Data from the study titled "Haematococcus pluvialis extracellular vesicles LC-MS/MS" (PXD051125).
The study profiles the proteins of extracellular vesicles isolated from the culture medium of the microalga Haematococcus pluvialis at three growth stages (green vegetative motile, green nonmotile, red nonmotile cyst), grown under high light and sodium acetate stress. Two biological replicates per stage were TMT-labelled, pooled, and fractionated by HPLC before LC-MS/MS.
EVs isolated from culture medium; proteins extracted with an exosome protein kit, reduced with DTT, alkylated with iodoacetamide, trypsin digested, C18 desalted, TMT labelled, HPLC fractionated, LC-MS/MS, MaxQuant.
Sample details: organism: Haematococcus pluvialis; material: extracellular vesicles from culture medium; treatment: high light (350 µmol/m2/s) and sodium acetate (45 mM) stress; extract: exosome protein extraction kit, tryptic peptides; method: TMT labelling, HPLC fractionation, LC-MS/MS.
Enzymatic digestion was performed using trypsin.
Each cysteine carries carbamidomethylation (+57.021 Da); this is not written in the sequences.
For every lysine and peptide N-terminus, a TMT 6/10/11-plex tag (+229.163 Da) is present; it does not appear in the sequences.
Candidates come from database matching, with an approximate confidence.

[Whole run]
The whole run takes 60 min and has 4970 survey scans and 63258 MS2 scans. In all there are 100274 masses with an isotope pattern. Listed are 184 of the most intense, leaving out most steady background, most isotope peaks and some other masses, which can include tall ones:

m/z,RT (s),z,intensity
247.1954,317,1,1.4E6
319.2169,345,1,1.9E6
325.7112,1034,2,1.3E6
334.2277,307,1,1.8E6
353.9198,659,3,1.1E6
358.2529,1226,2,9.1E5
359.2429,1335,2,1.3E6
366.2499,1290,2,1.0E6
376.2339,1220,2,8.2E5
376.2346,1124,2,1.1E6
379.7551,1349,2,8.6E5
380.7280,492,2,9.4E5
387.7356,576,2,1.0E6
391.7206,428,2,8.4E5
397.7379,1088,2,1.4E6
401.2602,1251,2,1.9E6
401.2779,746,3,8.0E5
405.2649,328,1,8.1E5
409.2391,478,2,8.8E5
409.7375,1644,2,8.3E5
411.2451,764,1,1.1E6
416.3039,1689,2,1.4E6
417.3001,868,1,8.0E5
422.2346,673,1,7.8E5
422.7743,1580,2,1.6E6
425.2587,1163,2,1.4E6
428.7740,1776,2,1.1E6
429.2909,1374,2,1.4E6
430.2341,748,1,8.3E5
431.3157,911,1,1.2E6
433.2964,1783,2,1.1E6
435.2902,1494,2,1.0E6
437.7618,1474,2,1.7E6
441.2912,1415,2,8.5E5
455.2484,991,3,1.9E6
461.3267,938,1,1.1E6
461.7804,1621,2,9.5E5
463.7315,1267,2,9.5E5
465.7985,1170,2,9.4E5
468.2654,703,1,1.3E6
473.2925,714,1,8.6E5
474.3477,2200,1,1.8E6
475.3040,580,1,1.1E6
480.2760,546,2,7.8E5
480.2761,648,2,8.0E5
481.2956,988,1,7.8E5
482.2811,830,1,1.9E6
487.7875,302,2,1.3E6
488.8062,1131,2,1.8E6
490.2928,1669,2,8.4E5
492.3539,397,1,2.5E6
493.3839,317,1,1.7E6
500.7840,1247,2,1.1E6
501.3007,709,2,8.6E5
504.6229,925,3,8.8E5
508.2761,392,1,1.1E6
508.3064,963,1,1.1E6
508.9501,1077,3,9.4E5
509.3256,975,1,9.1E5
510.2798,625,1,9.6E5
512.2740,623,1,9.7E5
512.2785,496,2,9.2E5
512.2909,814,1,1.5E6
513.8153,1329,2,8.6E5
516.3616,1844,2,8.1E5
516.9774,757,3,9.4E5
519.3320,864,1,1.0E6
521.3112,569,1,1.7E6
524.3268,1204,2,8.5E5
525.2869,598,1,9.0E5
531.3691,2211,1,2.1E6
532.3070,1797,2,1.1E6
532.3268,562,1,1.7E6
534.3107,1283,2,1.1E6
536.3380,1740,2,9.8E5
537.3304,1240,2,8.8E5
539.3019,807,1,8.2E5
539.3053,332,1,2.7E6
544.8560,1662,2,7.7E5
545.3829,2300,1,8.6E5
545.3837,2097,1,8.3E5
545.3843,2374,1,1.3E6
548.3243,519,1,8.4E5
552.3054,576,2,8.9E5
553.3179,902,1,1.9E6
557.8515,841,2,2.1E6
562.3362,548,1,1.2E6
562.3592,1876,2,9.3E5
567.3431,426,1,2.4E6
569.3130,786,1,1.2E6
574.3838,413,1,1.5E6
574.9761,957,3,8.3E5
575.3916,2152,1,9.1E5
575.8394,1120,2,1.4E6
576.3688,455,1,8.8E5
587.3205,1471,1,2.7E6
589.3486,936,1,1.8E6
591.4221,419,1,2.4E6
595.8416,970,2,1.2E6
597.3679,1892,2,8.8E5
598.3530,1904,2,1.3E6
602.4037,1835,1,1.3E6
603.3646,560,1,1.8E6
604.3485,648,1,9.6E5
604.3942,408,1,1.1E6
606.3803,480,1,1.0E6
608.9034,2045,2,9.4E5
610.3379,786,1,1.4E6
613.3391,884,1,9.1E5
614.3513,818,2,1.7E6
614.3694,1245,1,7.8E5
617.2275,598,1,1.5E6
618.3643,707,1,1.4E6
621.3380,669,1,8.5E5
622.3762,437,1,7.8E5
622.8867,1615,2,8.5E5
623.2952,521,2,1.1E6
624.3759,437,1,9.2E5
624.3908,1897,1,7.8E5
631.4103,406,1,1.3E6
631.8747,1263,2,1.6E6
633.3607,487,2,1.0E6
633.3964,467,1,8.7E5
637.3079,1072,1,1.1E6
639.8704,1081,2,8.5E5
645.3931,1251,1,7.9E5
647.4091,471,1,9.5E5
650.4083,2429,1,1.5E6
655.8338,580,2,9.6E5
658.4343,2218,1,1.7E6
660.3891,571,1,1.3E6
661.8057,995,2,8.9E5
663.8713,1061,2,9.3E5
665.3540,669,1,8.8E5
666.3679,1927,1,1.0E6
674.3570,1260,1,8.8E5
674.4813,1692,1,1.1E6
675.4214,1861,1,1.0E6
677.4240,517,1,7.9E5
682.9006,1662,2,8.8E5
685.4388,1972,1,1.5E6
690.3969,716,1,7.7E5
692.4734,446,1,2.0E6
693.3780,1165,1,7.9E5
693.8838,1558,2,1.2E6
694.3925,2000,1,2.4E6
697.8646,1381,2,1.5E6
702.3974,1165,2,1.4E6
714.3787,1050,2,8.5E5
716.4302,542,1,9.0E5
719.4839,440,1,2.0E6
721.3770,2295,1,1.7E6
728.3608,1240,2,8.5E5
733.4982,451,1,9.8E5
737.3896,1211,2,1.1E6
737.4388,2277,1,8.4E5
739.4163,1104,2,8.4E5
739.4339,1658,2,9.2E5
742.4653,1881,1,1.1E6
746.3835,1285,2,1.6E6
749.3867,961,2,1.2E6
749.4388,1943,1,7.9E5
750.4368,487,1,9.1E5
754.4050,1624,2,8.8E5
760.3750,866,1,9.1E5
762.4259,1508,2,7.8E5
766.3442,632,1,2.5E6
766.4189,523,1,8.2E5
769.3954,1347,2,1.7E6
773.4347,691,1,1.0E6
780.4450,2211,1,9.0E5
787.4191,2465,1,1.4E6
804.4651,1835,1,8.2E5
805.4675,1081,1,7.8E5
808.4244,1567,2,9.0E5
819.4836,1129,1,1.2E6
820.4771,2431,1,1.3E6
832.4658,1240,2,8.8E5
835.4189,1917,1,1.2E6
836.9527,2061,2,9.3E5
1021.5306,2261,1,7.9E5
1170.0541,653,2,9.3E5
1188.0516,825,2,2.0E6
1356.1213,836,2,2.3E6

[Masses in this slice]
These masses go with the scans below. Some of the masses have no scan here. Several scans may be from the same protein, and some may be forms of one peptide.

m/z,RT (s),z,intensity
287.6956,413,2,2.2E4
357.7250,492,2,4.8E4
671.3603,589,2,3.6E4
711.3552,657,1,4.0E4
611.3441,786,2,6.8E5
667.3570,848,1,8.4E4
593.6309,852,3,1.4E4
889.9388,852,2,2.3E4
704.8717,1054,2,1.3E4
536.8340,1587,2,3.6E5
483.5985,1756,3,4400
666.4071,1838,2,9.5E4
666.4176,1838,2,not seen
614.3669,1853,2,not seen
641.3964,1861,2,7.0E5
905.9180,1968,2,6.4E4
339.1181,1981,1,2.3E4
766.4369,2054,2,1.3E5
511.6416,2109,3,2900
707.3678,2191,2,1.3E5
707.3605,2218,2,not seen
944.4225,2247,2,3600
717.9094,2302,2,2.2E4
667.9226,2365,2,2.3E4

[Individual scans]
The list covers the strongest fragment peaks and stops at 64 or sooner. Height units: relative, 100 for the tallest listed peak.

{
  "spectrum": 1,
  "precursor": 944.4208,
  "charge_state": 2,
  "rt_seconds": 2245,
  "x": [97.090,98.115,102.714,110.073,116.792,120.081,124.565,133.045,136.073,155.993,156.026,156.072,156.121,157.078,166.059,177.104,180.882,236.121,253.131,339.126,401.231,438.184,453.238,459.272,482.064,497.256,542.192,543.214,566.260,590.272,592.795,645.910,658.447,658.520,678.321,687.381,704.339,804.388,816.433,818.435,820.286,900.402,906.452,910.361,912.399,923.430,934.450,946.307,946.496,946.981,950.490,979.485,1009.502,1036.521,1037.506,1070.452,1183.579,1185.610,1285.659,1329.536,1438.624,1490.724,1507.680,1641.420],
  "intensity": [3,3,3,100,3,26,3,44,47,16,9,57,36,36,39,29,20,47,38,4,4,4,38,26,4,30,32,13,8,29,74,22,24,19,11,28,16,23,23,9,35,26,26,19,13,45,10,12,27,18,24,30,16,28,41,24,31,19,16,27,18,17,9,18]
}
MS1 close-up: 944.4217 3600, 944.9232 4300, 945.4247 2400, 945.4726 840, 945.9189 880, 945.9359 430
Suggested sequence: LDTAGEYGFYCEPH
Conf.: confident, 98%
What each peak is:
* 110.073 = immonium H
* 120.081 = immonium F
* 136.073 = immonium Y
* 253.131 = y2
* 542.192 = y4
* 687.381 = b5
* 816.433 = b6
* 979.485 = b7
* 1036.521 = b8
* 1183.579 = b9
* 1329.536 = y11

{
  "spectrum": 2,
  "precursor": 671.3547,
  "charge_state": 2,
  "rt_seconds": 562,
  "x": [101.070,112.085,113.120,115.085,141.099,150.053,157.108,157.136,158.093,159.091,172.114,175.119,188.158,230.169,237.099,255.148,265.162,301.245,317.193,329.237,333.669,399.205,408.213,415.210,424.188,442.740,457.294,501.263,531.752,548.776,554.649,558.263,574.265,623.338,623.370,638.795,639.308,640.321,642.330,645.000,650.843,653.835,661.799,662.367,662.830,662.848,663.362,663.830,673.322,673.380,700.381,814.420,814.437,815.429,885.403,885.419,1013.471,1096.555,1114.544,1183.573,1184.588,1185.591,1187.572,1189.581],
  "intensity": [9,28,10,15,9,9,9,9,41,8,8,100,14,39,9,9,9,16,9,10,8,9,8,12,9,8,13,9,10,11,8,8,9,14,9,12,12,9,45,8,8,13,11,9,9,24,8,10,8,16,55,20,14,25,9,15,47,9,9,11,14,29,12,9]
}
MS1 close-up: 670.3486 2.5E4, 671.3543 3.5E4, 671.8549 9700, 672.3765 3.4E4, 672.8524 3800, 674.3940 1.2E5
Suggested sequence: VQNENPNAAR
Conf.: confident, 99%
What each peak is:
* 101.070 = immonium Q
* 112.085 = immonium R-NH3
* 157.108 = y1-H2O
* 158.093 = y1-NH3
* 175.119 = y1
* 230.169 = intact tag
* 301.245 = a1
* 317.193 = y3
* 329.237 = b1
* 457.294 = b2
* 642.330 = y6
* 662.848 = parent-NH3++
* 700.381 = b4
* 814.420 = b5
* 885.419 = y8
* 1013.471 = y9
* 1096.555 = b8

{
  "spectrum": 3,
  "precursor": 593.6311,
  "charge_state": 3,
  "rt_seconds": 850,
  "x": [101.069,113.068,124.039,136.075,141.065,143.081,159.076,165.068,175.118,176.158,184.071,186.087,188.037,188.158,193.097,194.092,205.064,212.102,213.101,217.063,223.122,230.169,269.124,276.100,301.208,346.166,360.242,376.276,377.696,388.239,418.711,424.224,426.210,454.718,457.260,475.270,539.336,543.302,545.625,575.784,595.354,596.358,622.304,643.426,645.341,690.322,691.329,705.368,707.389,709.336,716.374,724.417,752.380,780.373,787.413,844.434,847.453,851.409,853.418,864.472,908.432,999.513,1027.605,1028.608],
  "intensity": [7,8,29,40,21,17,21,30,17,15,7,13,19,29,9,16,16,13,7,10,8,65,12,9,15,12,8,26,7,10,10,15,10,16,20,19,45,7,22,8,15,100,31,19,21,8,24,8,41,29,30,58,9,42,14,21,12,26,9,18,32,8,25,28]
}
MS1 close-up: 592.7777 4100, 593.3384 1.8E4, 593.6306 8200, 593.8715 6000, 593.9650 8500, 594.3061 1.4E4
Suggested sequence: ASSM[Oxidation]SAAGM[Oxidation]QGYK
Conf.: confident, 99%
What each peak is:
* 101.069 = immonium Q
* 136.075 = immonium Y
* 141.065 = SA-H2O internal
* 143.081 = AA internal
* 159.076 = SA internal
* 186.087 = QG internal
* 205.064 = GM[Oxidation] internal
* 230.169 = intact tag
* 276.100 = M[Oxidation]Q internal
* 301.208 = b1
* 360.242 = a2
* 376.276 = y1
* 388.239 = b2
* 457.260 = b3-H2O
* 475.270 = b3
* 539.336 = y2
* 596.358 = y3
* 622.304 = b4
* 645.341 = b5-CH4SO
* 691.329 = b5-H2O
* 707.389 = y4-NH3
* 709.336 = b5
* 716.374 = b6-CH4SO
* 724.417 = y4
* 752.380 = a6
* 780.373 = b6
* 787.413 = b7-CH4SO
* 844.434 = b8-CH4SO
* 851.409 = b7
* 864.472 = y6-CH4SO
* 908.432 = b8
* 999.513 = y7

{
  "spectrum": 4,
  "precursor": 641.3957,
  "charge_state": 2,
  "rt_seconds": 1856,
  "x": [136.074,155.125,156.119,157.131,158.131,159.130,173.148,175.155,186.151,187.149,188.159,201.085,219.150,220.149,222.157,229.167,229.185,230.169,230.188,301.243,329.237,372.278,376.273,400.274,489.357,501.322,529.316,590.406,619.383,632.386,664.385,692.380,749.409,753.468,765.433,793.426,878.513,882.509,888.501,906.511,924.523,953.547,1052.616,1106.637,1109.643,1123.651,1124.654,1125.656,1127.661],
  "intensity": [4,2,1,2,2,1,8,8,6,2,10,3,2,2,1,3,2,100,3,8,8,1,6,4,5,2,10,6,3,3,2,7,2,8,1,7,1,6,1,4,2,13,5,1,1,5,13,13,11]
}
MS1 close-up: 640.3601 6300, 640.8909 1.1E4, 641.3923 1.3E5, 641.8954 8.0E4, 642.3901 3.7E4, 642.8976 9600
Suggested sequence: VAEYTLK
Conf.: confident, 99%
What each peak is:
* 136.074 = immonium Y
* 230.169 = intact tag
* 301.243 = a1
* 329.237 = b1
* 372.278 = a2
* 376.273 = y1
* 400.274 = b2
* 489.357 = y2
* 501.322 = a3
* 529.316 = b3
* 590.406 = y3
* 632.386 = parent-H2O++
* 664.385 = a4
* 692.380 = b4
* 753.468 = y4
* 765.433 = a5
* 793.426 = b5
* 878.513 = a6
* 882.509 = y5
* 888.501 = b6-H2O
* 906.511 = b6
* 953.547 = y6

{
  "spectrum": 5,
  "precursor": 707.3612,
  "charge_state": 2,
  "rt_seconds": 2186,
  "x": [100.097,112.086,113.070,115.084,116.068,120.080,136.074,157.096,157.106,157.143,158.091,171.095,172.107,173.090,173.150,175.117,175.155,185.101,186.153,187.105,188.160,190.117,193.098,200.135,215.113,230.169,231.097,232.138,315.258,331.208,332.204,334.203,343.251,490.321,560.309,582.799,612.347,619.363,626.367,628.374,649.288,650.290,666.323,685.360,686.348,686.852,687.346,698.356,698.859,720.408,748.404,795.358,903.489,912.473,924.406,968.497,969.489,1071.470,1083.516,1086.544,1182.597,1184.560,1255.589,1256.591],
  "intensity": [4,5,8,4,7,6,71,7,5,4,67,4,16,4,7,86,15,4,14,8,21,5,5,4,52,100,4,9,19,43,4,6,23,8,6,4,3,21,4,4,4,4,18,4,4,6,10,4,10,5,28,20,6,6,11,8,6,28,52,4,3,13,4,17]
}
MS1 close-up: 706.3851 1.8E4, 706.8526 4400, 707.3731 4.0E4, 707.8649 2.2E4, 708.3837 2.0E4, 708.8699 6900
Suggested sequence: IFEEYGDVGR
Conf.: confident, 99%
What each peak is:
* 112.086 = immonium R-NH3
* 120.080 = immonium F
* 136.074 = immonium Y
* 157.096 = VG internal
* 158.091 = y1-NH3
* 175.117 = y1
* 215.113 = y2-NH3
* 230.169 = intact tag
* 232.138 = y2
* 315.258 = a1
* 331.208 = y3
* 343.251 = b1
* 490.321 = b2
* 619.363 = b3
* 649.288 = y6-NH3
* 666.323 = y6
* 698.356 = parent-H2O++
* 698.859 = parent-NH3++
* 720.408 = a4
* 748.404 = b4
* 795.358 = y7
* 924.406 = y8
* 968.497 = b6
* 1071.470 = y9
* 1083.516 = b7
* 1182.597 = b8

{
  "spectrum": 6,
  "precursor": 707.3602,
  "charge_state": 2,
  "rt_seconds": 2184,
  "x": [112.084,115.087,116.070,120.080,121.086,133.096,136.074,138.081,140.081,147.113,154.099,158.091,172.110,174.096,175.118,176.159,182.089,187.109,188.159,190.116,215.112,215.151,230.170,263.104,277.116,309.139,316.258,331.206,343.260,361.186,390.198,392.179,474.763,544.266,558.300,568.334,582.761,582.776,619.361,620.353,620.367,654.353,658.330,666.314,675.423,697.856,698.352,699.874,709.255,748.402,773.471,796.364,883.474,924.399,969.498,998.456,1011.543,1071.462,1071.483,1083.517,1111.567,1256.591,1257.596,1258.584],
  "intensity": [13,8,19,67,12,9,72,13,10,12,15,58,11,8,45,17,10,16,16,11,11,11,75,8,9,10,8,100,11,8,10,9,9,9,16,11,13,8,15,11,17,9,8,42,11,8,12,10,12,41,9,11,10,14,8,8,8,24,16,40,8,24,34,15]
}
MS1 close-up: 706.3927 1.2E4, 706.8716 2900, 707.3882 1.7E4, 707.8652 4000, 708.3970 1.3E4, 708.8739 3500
Same precursor as scan 5 and at about the same time. Shared peaks include that scan's b3, b4, b7, y1, y3, y6, y8 and y9.
Suggested sequence: IFEEYGDVGR
Conf.: confident, 98%
What each peak is:
* 120.080 = immonium F
* 136.074 = immonium Y
* 158.091 = y1-NH3
* 175.118 = y1
* 215.112 = y2-NH3
* 230.170 = intact tag
* 277.116 = FE internal
* 331.206 = y3
* 619.361 = b3
* 666.314 = y6
* 698.352 = parent-H2O++
* 748.402 = b4
* 924.399 = y8
* 1071.483 = y9
* 1083.517 = b7

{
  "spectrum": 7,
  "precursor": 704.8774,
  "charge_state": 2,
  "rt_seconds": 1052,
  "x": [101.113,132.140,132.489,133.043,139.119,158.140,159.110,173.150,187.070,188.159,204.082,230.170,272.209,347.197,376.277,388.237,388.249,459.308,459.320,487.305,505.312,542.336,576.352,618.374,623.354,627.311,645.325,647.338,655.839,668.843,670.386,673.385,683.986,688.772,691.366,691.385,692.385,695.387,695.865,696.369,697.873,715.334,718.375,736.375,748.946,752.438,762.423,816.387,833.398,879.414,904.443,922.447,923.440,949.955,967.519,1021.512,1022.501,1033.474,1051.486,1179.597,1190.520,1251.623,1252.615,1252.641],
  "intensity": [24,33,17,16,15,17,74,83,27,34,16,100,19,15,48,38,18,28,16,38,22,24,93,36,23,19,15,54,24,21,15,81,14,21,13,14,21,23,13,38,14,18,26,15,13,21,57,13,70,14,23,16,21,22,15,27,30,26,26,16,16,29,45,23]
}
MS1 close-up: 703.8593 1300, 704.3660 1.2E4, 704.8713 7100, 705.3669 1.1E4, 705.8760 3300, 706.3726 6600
Suggested sequence: ASVCADAEK
Conf.: confident, 99%
What each peak is:
* 133.043 = immonium C(cam)
* 230.170 = intact tag
* 376.277 = y1
* 388.237 = b2
* 459.308 = a3
* 487.305 = b3
* 505.312 = y2
* 576.352 = y3
* 647.338 = b4
* 673.385 = y4-H2O
* 691.385 = y4
* 695.865 = parent-H2O++
* 696.369 = parent-NH3++
* 718.375 = b5
* 762.423 = y5
* 833.398 = b6
* 904.443 = b7
* 922.447 = y6
* 1021.512 = y7
* 1033.474 = b8

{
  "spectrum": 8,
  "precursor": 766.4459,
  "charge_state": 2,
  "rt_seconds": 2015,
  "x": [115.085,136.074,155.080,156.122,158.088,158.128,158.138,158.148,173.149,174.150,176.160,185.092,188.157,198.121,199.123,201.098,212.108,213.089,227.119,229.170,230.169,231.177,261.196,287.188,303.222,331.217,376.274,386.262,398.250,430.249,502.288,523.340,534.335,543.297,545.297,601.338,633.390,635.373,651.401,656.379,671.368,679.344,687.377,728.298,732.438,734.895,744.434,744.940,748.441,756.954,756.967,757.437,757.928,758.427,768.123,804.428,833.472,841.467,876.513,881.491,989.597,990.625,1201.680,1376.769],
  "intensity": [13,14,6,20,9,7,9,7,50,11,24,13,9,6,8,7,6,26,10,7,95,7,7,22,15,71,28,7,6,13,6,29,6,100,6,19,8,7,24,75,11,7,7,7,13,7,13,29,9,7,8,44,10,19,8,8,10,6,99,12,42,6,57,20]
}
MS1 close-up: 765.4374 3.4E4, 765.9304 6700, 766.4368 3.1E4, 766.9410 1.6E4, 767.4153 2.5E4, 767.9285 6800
Suggested sequence: TPDLPQQFK
Conf.: confident, 99%
What each peak is:
* 230.169 = intact tag
* 303.222 = a1
* 331.217 = b1
* 376.274 = y1
* 430.249 = y5-NH3++
* 523.340 = y2
* 543.297 = b3
* 601.338 = y8++
* 633.390 = y3-H2O
* 651.401 = y3
* 656.379 = b4
* 679.344 = PDLPQQ internal
* 757.437 = parent-H2O++
* 757.928 = parent-NH3++
* 876.513 = y5
* 881.491 = b6
* 989.597 = y6
* 1201.680 = y8

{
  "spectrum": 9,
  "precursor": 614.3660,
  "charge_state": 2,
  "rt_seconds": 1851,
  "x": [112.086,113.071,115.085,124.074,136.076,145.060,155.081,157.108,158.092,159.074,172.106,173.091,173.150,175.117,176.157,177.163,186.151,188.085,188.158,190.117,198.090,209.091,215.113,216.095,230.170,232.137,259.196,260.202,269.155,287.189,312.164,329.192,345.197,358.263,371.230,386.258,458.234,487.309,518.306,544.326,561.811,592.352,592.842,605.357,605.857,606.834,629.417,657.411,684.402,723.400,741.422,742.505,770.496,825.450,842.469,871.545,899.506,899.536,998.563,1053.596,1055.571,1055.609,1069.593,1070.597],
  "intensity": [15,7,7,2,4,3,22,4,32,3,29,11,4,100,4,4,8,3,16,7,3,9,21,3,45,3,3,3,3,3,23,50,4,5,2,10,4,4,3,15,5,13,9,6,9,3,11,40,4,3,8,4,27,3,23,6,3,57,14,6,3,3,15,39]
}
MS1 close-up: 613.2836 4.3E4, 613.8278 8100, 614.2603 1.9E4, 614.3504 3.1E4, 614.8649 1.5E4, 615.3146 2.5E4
Suggested sequence: GVTGLIEPGR
Conf.: confident, 99%
What each peak is:
* 112.086 = immonium R-NH3
* 155.081 = PG internal
* 157.108 = y1-H2O
* 158.092 = y1-NH3
* 175.117 = y1
* 215.113 = y2-NH3
* 230.170 = intact tag
* 232.137 = y2
* 259.196 = a1
* 287.189 = b1
* 312.164 = y3-NH3
* 329.192 = y3
* 358.263 = a2
* 371.230 = VTGL internal
* 386.258 = b2
* 458.234 = y4
* 487.309 = b3
* 544.326 = b4
* 605.357 = parent-H2O++
* 605.857 = parent-NH3++
* 629.417 = a5
* 657.411 = b5
* 684.402 = y6
* 741.422 = y7
* 770.496 = b6
* 825.450 = y8-NH3
* 842.469 = y8
* 871.545 = a7
* 899.536 = b7
* 1053.596 = b9

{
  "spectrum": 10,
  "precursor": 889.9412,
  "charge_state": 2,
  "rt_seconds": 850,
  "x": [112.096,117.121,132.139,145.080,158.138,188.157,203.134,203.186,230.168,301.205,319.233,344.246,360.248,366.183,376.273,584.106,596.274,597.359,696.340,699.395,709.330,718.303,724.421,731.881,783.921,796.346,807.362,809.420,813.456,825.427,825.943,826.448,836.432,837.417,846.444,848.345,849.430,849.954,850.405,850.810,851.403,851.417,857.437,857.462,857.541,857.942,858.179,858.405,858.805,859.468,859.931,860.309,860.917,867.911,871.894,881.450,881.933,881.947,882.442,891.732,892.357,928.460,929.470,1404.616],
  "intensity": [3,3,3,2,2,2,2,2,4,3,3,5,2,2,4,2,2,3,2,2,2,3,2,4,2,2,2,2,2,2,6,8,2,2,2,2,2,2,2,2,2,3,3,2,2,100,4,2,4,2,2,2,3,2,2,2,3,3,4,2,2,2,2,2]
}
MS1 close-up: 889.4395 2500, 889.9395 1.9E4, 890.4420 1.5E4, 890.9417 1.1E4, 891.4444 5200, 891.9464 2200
Same neutral mass as scan 3, at another charge and at about the same time. Shared peaks include that scan's b1, b5, b7, y1 and y4.
Suggested sequence: ASSM[Oxidation]SAAGM[Oxidation]QGYK
Conf.: probable, 90%
What each peak is:
* 230.168 = intact tag
* 301.205 = b1
* 360.248 = a2
* 376.273 = y1
* 696.340 = y11++
* 709.330 = b5
* 724.421 = y4
* 851.417 = b7
* 857.942 = parent-CH4SO++
* 928.460 = y6
* 929.470 = y6 M+1

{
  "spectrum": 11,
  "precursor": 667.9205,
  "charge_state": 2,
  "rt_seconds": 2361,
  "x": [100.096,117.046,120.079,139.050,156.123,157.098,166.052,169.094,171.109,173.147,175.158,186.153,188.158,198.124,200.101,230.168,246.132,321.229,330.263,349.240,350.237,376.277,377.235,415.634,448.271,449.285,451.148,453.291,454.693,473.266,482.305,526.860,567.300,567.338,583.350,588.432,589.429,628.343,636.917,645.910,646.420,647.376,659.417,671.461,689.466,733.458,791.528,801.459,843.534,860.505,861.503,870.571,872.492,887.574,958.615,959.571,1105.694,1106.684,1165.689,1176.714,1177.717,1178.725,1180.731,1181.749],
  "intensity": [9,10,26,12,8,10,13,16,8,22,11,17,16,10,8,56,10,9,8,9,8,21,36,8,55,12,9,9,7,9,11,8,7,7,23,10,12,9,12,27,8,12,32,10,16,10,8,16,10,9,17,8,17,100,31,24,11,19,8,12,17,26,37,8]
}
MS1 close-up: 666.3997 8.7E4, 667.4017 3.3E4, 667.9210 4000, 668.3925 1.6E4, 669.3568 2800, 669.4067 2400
Suggested sequence: FAPTTLVK
Conf.: confident, 98%
What each peak is:
* 120.079 = immonium F
* 230.168 = intact tag
* 349.240 = a1
* 376.277 = y1
* 377.235 = b1
* 448.271 = b2
* 588.432 = y3
* 659.417 = parent-NH3++
* 671.461 = y4-H2O
* 689.466 = y4
* 860.505 = b6
* 887.574 = y6
* 958.615 = y7
* 959.571 = b7

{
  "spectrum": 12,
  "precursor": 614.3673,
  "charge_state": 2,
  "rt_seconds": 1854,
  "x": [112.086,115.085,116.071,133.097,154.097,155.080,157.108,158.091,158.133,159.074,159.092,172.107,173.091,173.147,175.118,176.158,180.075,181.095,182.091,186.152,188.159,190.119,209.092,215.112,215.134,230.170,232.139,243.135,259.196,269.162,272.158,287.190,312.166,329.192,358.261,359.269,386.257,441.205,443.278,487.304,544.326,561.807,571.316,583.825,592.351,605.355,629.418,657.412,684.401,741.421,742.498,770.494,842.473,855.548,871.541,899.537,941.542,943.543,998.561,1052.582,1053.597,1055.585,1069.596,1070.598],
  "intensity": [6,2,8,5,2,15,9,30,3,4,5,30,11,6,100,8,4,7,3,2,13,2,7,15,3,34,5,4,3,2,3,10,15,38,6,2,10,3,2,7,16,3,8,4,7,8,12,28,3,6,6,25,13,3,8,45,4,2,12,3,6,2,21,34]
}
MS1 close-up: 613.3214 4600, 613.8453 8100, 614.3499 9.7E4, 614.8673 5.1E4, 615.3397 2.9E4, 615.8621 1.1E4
Same precursor as scan 9 and at about the same time. The peaks in common include scan 9's b7, b9, y1, y2, y3, y6, y7 and y8.
Suggested sequence: GVTGLIEPGR
Conf.: confident, 99%
What each peak is:
* 112.086 = immonium R-NH3
* 155.080 = PG internal
* 157.108 = y1-H2O
* 158.091 = y1-NH3
* 159.074 = TG internal
* 175.118 = y1
* 215.112 = y2-NH3
* 230.170 = intact tag
* 232.139 = y2
* 243.135 = IE internal
* 259.196 = a1
* 272.158 = TGL internal
* 287.190 = b1
* 312.166 = y3-NH3
* 329.192 = y3
* 358.261 = a2
* 386.257 = b2
* 441.205 = y4-NH3
* 487.304 = b3
* 544.326 = b4
* 571.316 = y5
* 605.355 = parent-H2O++
* 629.418 = a5
* 657.412 = b5
* 684.401 = y6
* 741.421 = y7
* 742.498 = a6
* 770.494 = b6
* 842.473 = y8
* 871.541 = a7
* 899.537 = b7
* 941.542 = y9
* 1053.597 = b9

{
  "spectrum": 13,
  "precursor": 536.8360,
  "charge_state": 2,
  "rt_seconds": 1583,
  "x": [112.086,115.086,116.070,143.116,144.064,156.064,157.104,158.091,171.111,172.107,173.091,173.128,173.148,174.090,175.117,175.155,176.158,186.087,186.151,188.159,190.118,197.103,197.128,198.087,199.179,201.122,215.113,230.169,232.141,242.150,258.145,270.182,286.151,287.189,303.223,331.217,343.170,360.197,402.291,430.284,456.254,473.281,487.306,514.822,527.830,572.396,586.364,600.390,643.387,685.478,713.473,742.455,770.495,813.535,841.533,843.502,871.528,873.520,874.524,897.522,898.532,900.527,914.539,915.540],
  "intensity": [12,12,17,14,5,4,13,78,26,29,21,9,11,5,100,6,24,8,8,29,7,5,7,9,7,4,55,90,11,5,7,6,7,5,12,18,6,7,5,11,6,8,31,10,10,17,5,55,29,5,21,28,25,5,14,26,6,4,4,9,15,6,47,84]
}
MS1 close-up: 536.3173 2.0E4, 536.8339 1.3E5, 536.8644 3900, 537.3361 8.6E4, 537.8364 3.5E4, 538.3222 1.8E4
Suggested sequence: TVGIIGAGR
Conf.: confident, 99%
What each peak is:
* 112.086 = immonium R-NH3
* 143.116 = GI-CO internal
* 158.091 = y1-NH3
* 171.111 = GI internal
* 175.117 = y1
* 186.087 = GAG internal
* 215.113 = y2-NH3
* 230.169 = intact tag
* 232.141 = y2
* 242.150 = IGA internal
* 270.182 = VGI internal
* 286.151 = y3-NH3
* 303.223 = a1
* 331.217 = b1
* 343.170 = y4-NH3
* 360.197 = y4
* 402.291 = a2
* 430.284 = b2
* 456.254 = y5-NH3
* 473.281 = y5
* 487.306 = b3
* 527.830 = parent-H2O++
* 572.396 = a4
* 586.364 = y6
* 600.390 = b4
* 643.387 = y7
* 685.478 = a5
* 713.473 = b5
* 742.455 = y8
* 770.495 = b6
* 813.535 = a7
* 841.533 = b7

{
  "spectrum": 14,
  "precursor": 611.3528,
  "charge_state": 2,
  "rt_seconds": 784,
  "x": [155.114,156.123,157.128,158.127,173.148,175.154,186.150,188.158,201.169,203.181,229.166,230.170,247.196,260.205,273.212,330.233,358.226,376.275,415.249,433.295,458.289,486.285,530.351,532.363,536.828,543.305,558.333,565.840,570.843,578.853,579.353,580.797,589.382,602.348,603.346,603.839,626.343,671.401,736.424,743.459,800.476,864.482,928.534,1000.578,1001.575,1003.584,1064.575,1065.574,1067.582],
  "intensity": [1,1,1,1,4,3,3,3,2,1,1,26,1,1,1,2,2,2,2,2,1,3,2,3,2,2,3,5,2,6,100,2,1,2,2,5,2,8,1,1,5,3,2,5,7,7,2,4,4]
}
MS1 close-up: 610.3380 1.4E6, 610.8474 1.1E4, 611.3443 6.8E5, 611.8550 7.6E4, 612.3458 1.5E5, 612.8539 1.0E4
Suggested sequence: QGAGM[Oxidation]VGK
Conf.: probable, 90%
What each peak is:
* 230.170 = intact tag
* 330.233 = a1
* 358.226 = b1
* 376.275 = y1
* 415.249 = b2
* 433.295 = y2
* 458.289 = a3
* 486.285 = b3
* 532.363 = y3
* 543.305 = b4
* 579.353 = parent-CH4SO++
* 602.348 = parent-H2O++
* 626.343 = b5-CH4SO
* 736.424 = y5
* 743.459 = y6-CH4SO
* 800.476 = y7-CH4SO
* 864.482 = y7

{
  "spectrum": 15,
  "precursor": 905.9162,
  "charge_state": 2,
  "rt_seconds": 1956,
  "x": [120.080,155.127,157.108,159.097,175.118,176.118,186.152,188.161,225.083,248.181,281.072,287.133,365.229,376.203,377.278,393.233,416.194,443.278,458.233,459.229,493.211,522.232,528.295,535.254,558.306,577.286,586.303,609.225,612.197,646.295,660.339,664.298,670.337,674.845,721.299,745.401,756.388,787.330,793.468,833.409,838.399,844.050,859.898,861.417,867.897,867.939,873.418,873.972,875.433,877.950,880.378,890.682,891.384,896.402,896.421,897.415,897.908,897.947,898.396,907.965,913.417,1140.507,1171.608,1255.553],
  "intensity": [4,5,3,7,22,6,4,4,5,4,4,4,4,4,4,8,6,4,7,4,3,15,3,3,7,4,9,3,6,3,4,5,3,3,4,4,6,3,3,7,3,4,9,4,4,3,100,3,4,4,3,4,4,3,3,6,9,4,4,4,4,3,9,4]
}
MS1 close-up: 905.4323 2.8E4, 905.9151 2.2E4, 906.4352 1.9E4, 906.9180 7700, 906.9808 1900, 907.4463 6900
Suggested sequence: none found

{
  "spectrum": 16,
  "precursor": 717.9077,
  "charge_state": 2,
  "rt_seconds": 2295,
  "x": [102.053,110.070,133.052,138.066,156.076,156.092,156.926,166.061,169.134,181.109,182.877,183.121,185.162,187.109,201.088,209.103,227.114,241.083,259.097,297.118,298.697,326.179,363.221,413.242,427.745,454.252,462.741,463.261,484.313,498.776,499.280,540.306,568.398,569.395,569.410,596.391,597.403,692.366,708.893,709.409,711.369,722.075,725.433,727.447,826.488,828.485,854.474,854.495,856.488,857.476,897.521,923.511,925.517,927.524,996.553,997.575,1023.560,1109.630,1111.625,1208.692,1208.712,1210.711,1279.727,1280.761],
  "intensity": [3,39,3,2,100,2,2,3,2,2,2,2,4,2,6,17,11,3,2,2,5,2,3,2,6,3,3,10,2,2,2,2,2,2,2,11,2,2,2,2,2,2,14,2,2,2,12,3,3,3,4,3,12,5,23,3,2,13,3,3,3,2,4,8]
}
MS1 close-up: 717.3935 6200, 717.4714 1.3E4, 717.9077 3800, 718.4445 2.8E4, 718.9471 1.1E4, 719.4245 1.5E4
Suggested sequence: GPVIEEAALVAH
Conf.: confident, 99%
What each peak is:
* 102.053 = immonium E
* 110.070 = immonium H
* 138.066 = y1-H2O
* 156.076 = y1
* 209.103 = y2-H2O
* 227.114 = y2
* 326.179 = y3
* 568.398 = a4
* 596.391 = b4
* 692.366 = y7-H2O
* 708.893 = parent-H2O++
* 725.433 = b5
* 854.474 = b6
* 897.521 = a7
* 925.517 = b7
* 996.553 = b8
* 1109.630 = b9
* 1208.712 = b10
* 1279.727 = b11

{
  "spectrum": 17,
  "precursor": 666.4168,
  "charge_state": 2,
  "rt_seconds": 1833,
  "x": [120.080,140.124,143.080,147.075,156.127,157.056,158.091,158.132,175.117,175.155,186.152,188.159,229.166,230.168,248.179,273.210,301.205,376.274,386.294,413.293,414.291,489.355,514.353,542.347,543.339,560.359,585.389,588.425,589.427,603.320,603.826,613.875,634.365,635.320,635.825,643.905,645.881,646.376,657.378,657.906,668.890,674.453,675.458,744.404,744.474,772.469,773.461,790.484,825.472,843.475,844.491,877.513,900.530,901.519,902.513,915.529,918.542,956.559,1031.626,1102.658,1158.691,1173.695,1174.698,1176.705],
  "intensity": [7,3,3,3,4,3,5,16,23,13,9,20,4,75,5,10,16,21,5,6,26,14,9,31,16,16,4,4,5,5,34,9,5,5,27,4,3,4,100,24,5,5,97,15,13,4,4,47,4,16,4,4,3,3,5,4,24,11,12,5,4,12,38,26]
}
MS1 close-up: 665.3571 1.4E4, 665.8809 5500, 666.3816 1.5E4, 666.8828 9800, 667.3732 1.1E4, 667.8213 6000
Suggested sequence: ALQN[Deamidated]SVLK
Conf.: confident, 99%
What each peak is:
* 230.168 = intact tag
* 273.210 = a1
* 301.205 = b1
* 376.274 = y1
* 386.294 = a2
* 414.291 = b2
* 489.355 = y2
* 514.353 = a3
* 542.347 = b3
* 588.425 = y3
* 657.378 = b4
* 657.906 = parent-NH3++
* 675.458 = y4
* 744.404 = b5
* 772.469 = y5-H2O
* 773.461 = y5-NH3
* 790.484 = y5
* 843.475 = b6
* 900.530 = y6-H2O
* 901.519 = y6-NH3
* 918.542 = y6
* 956.559 = b7
* 1031.626 = y7

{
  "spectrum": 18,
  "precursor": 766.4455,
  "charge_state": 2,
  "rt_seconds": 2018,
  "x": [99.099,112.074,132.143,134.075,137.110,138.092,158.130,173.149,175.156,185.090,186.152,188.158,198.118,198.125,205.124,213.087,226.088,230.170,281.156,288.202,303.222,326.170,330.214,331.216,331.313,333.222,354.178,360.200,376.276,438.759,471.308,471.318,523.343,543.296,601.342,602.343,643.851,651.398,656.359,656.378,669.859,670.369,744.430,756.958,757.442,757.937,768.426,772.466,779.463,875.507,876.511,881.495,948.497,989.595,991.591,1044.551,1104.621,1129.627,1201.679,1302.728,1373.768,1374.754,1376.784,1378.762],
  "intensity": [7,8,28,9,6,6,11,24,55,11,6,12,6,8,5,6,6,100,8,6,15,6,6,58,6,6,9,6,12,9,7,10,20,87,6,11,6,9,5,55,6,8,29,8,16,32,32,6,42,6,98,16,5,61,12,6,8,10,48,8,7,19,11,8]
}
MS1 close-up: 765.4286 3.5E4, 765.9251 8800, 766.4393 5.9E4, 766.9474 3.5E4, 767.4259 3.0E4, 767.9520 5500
The same precursor as scan 8 and at about the same time. Shared peaks include that scan's b6, y1, y2, y3, y5, y6, y8 and y8++.
Suggested sequence: TPDLPQQFK
Conf.: confident, 99%
What each peak is:
* 185.090 = PD-CO internal
* 213.087 = PD internal
* 230.170 = intact tag
* 303.222 = a1
* 326.170 = PDL internal
* 331.216 = b1
* 354.178 = PQQ internal
* 376.276 = y1
* 438.759 = y5++
* 523.343 = y2
* 543.296 = b3
* 601.342 = y8++
* 651.398 = y3
* 656.378 = b4
* 757.442 = parent-H2O++
* 757.937 = parent-NH3++
* 779.463 = y4
* 876.511 = y5
* 881.495 = b6
* 989.595 = y6
* 1104.621 = y7
* 1201.679 = y8

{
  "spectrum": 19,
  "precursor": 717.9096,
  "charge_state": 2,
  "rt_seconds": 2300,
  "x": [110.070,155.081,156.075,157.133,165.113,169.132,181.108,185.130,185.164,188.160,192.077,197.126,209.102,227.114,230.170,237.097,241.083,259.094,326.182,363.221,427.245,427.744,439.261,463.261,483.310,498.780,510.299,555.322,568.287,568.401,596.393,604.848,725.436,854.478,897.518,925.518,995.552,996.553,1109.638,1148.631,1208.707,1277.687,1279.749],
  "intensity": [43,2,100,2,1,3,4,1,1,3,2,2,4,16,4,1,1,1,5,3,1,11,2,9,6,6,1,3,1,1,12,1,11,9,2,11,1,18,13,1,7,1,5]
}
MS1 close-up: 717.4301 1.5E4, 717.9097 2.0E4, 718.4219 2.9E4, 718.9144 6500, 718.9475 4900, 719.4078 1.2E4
Same precursor as scan 16 and at about the same time. Recurring here: scan 16's b7, b8, b9, b10, b11, y1, y2 and y3.
Suggested sequence: GPVIEEAALVAH
Conf.: confident, 99%
What each peak is:
* 110.070 = immonium H
* 156.075 = y1
* 157.133 = AL-CO internal
* 169.132 = PV-CO internal
* 185.130 = AL internal
* 197.126 = PV internal
* 209.102 = y2-H2O
* 227.114 = y2
* 230.170 = intact tag
* 326.182 = y3
* 439.261 = y4
* 483.310 = b3
* 510.299 = y5
* 568.401 = a4
* 596.393 = b4
* 725.436 = b5
* 854.478 = b6
* 897.518 = a7
* 925.518 = b7
* 996.553 = b8
* 1109.638 = b9
* 1148.631 = y11
* 1208.707 = b10
* 1279.749 = b11

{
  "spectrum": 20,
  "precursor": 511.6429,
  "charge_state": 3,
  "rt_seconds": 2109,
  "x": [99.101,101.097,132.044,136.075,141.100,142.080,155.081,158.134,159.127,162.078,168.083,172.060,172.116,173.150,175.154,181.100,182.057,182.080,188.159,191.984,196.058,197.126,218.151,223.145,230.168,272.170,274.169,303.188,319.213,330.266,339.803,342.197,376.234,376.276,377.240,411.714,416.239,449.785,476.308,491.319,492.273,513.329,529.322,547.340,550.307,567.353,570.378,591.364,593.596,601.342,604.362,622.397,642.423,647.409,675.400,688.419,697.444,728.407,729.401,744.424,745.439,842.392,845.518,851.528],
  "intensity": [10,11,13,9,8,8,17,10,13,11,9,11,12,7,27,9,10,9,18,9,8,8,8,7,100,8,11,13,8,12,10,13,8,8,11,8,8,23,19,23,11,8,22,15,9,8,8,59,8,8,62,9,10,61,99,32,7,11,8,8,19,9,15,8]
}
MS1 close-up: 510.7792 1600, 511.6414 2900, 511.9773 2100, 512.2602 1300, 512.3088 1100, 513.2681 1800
Suggested sequence: FVAGAIGPTNK
Conf.: confident, 99%
What each peak is:
* 230.168 = intact tag
* 376.276 = y1
* 377.240 = b1
* 476.308 = b2
* 529.322 = y9++
* 547.340 = b3
* 591.364 = y3
* 604.362 = b4
* 647.409 = a5
* 675.400 = b5
* 688.419 = y4
* 728.407 = y5-NH3
* 745.439 = y5
* 845.518 = b7

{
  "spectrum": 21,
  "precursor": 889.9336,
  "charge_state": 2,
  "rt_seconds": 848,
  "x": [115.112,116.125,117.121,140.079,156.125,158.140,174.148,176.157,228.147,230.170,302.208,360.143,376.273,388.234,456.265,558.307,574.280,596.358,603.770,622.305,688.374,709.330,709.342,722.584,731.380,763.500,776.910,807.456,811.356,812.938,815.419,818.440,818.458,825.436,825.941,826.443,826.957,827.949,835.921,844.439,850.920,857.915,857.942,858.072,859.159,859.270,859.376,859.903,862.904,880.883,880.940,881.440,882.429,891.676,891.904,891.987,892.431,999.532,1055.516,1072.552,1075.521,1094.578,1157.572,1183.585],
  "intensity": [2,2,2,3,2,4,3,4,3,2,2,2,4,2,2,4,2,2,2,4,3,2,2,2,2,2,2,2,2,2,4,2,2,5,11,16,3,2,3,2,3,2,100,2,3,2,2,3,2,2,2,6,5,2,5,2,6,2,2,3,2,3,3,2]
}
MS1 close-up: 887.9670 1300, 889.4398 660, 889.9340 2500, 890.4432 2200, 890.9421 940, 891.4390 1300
The same neutral mass as scan 3, at another charge and at about the same time. Shared peaks include that scan's b2, b4, b5, y1, y3 and y7.
Suggested sequence: ASSM[Oxidation]SAAGM[Oxidation]QGYK
Conf.: probable, 90%
What each peak is:
* 230.170 = intact tag
* 376.273 = y1
* 388.234 = b2
* 558.307 = b4-CH4SO
* 596.358 = y3
* 622.305 = b4
* 709.342 = b5
* 807.456 = y5-CH4SO
* 857.942 = parent-CH4SO++
* 880.940 = parent-H2O++
* 881.440 = parent-NH3++
* 999.532 = y7
* 1157.572 = y9

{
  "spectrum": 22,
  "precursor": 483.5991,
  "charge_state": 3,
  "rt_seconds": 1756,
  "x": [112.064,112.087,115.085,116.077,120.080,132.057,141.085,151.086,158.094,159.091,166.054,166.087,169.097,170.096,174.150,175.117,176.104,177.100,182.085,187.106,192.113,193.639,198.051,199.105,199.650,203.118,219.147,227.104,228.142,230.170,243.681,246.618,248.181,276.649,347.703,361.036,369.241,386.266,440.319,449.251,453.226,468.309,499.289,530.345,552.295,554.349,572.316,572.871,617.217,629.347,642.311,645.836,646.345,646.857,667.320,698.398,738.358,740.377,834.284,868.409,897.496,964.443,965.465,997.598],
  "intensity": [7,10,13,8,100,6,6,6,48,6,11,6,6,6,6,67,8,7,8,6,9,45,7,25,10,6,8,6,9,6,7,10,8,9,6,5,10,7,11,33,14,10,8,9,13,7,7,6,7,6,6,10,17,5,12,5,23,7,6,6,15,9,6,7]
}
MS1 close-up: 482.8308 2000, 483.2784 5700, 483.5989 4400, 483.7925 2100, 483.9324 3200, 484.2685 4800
Suggested sequence: RVPEADVFMR
Conf.: confident, 99%
What each peak is:
* 112.087 = immonium R-NH3
* 120.080 = immonium F
* 158.094 = y1-NH3
* 175.117 = y1
* 193.639 = b1++
* 230.170 = intact tag
* 276.649 = y4++
* 347.703 = b4-NH3++
* 386.266 = b1
* 449.251 = b6++
* 453.226 = y3
* 468.309 = b2-NH3
* 552.295 = y4
* 572.316 = b8++
* 667.320 = y5
* 738.358 = y6
* 897.496 = b6
* 964.443 = y8

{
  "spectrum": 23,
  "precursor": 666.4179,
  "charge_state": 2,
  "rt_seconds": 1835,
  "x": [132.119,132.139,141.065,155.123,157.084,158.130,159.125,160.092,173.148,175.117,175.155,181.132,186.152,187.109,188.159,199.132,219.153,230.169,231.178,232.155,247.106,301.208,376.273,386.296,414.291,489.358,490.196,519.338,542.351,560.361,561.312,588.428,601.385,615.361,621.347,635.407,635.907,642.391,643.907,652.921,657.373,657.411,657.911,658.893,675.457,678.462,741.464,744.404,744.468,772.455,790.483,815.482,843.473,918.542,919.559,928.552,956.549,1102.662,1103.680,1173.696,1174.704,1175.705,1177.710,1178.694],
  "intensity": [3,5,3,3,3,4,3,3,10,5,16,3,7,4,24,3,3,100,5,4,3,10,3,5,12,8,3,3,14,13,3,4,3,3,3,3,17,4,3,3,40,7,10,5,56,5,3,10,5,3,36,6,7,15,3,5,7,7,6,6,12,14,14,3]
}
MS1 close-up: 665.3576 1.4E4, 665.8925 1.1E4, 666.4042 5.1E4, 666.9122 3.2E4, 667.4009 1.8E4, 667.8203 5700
The same precursor as scan 17 and at about the same time. The peaks in common include that scan's b6, b7, y1, y2, y3, y4, y5 and y6.
Suggested sequence: ALQN[Deamidated]SVLK
Conf.: confident, 99%
What each peak is:
* 230.169 = intact tag
* 301.208 = b1
* 376.273 = y1
* 386.296 = a2
* 414.291 = b2
* 489.358 = y2
* 542.351 = b3
* 588.428 = y3
* 657.373 = b4
* 657.411 = parent-H2O++
* 657.911 = parent-H2O++ M+1
* 675.457 = y4
* 744.404 = b5
* 790.483 = y5
* 815.482 = a6
* 843.473 = b6
* 918.542 = y6
* 956.549 = b7

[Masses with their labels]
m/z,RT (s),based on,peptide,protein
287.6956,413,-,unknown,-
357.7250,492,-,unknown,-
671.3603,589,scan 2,VQNENPNAAR,RRM domain-containing protein (A0A699Z539)
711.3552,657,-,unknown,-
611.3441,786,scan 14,QGAGM[Oxidation]VGK,Plastocyanin (A0A699YCP1)
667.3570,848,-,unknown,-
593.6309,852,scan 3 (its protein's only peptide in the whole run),ASSM[Oxidation]SAAGM[Oxidation]QGYK,S1 motif domain-containing protein (A0A699YJZ6) (rests on one peptide)
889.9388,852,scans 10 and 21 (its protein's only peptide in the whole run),ASSM[Oxidation]SAAGM[Oxidation]QGYK,S1 motif domain-containing protein (A0A699YJZ6) (rests on one peptide)
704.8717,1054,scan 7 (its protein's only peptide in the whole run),ASVCADAEK,Prefoldin subunit 1 (A0A699YSW0) (rests on one peptide)
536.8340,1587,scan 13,TVGIIGAGR,D-isomer specific 2-hydroxyacid dehydrogenase NAD-binding domain-containing protein (A0A699Y7I6)
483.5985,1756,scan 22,RVPEADVFMR,D-isomer specific 2-hydroxyacid dehydrogenase NAD-binding domain-containing protein (A0A699Y7I6)
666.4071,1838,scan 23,ALQN[Deamidated]SVLK,fructose-bisphosphate aldolase (A0A699ZLL6)
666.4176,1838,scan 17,ALQN[Deamidated]SVLK,fructose-bisphosphate aldolase (A0A699ZLL6)
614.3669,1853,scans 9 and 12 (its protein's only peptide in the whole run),GVTGLIEPGR,ABC transporter domain-containing protein (A0A699ZB92) (rests on one peptide)
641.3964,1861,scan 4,VAEYTLK,fructose-bisphosphate aldolase (A0A699ZLL6)
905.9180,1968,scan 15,unknown,-
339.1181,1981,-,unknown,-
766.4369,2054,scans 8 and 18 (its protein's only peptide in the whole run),TPDLPQQFK,Vacuolar protein sorting-associated protein 29 (A0A699Z6F5) (rests on one peptide)
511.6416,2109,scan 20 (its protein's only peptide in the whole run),FVAGAIGPTNK,methionine synthase (A0A699ZGR5) (rests on one peptide)
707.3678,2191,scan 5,IFEEYGDVGR,RRM domain-containing protein (A0A699Z539)
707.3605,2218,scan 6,IFEEYGDVGR,RRM domain-containing protein (A0A699Z539)
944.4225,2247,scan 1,LDTAGEYGFYCEPH,Plastocyanin (A0A699YCP1)
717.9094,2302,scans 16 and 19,GPVIEEAALVAH,D-isomer specific 2-hydroxyacid dehydrogenase NAD-binding domain-containing protein (A0A699Y7I6)
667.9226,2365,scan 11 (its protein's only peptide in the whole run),FAPTTLVK,PKD/REJ-like domain-containing protein (A0A699ZLC1) (rests on one peptide)

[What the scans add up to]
- Scans 1 and 14: 2 peptides of Plastocyanin (HaLaN_00115, A0A699YCP1, Haematococcus lacustris). These scans cover residues 121-142 of its 146 residues.
- Scans 2, 5 and 6: 2 peptides of RRM domain-containing protein (HaLaN_14442, A0A699Z539, Haematococcus lacustris). These scans cover residues 26-35 and 155-164 of its 196 residues.
- Scans 4, 17 and 23: 2 peptides of fructose-bisphosphate aldolase (HaLaN_17607, A0A699ZLL6, Haematococcus lacustris). These scans cover residues 89-95 and 143-150 of its 202 residues.
- Scans 13, 16, 19 and 22: 3 peptides of D-isomer specific 2-hydroxyacid dehydrogenase NAD-binding domain-containing protein (HaLaN_00704, A0A699Y7I6, Haematococcus lacustris). These scans cover residues 60-69, 90-98 and 197-208 of its 311 residues.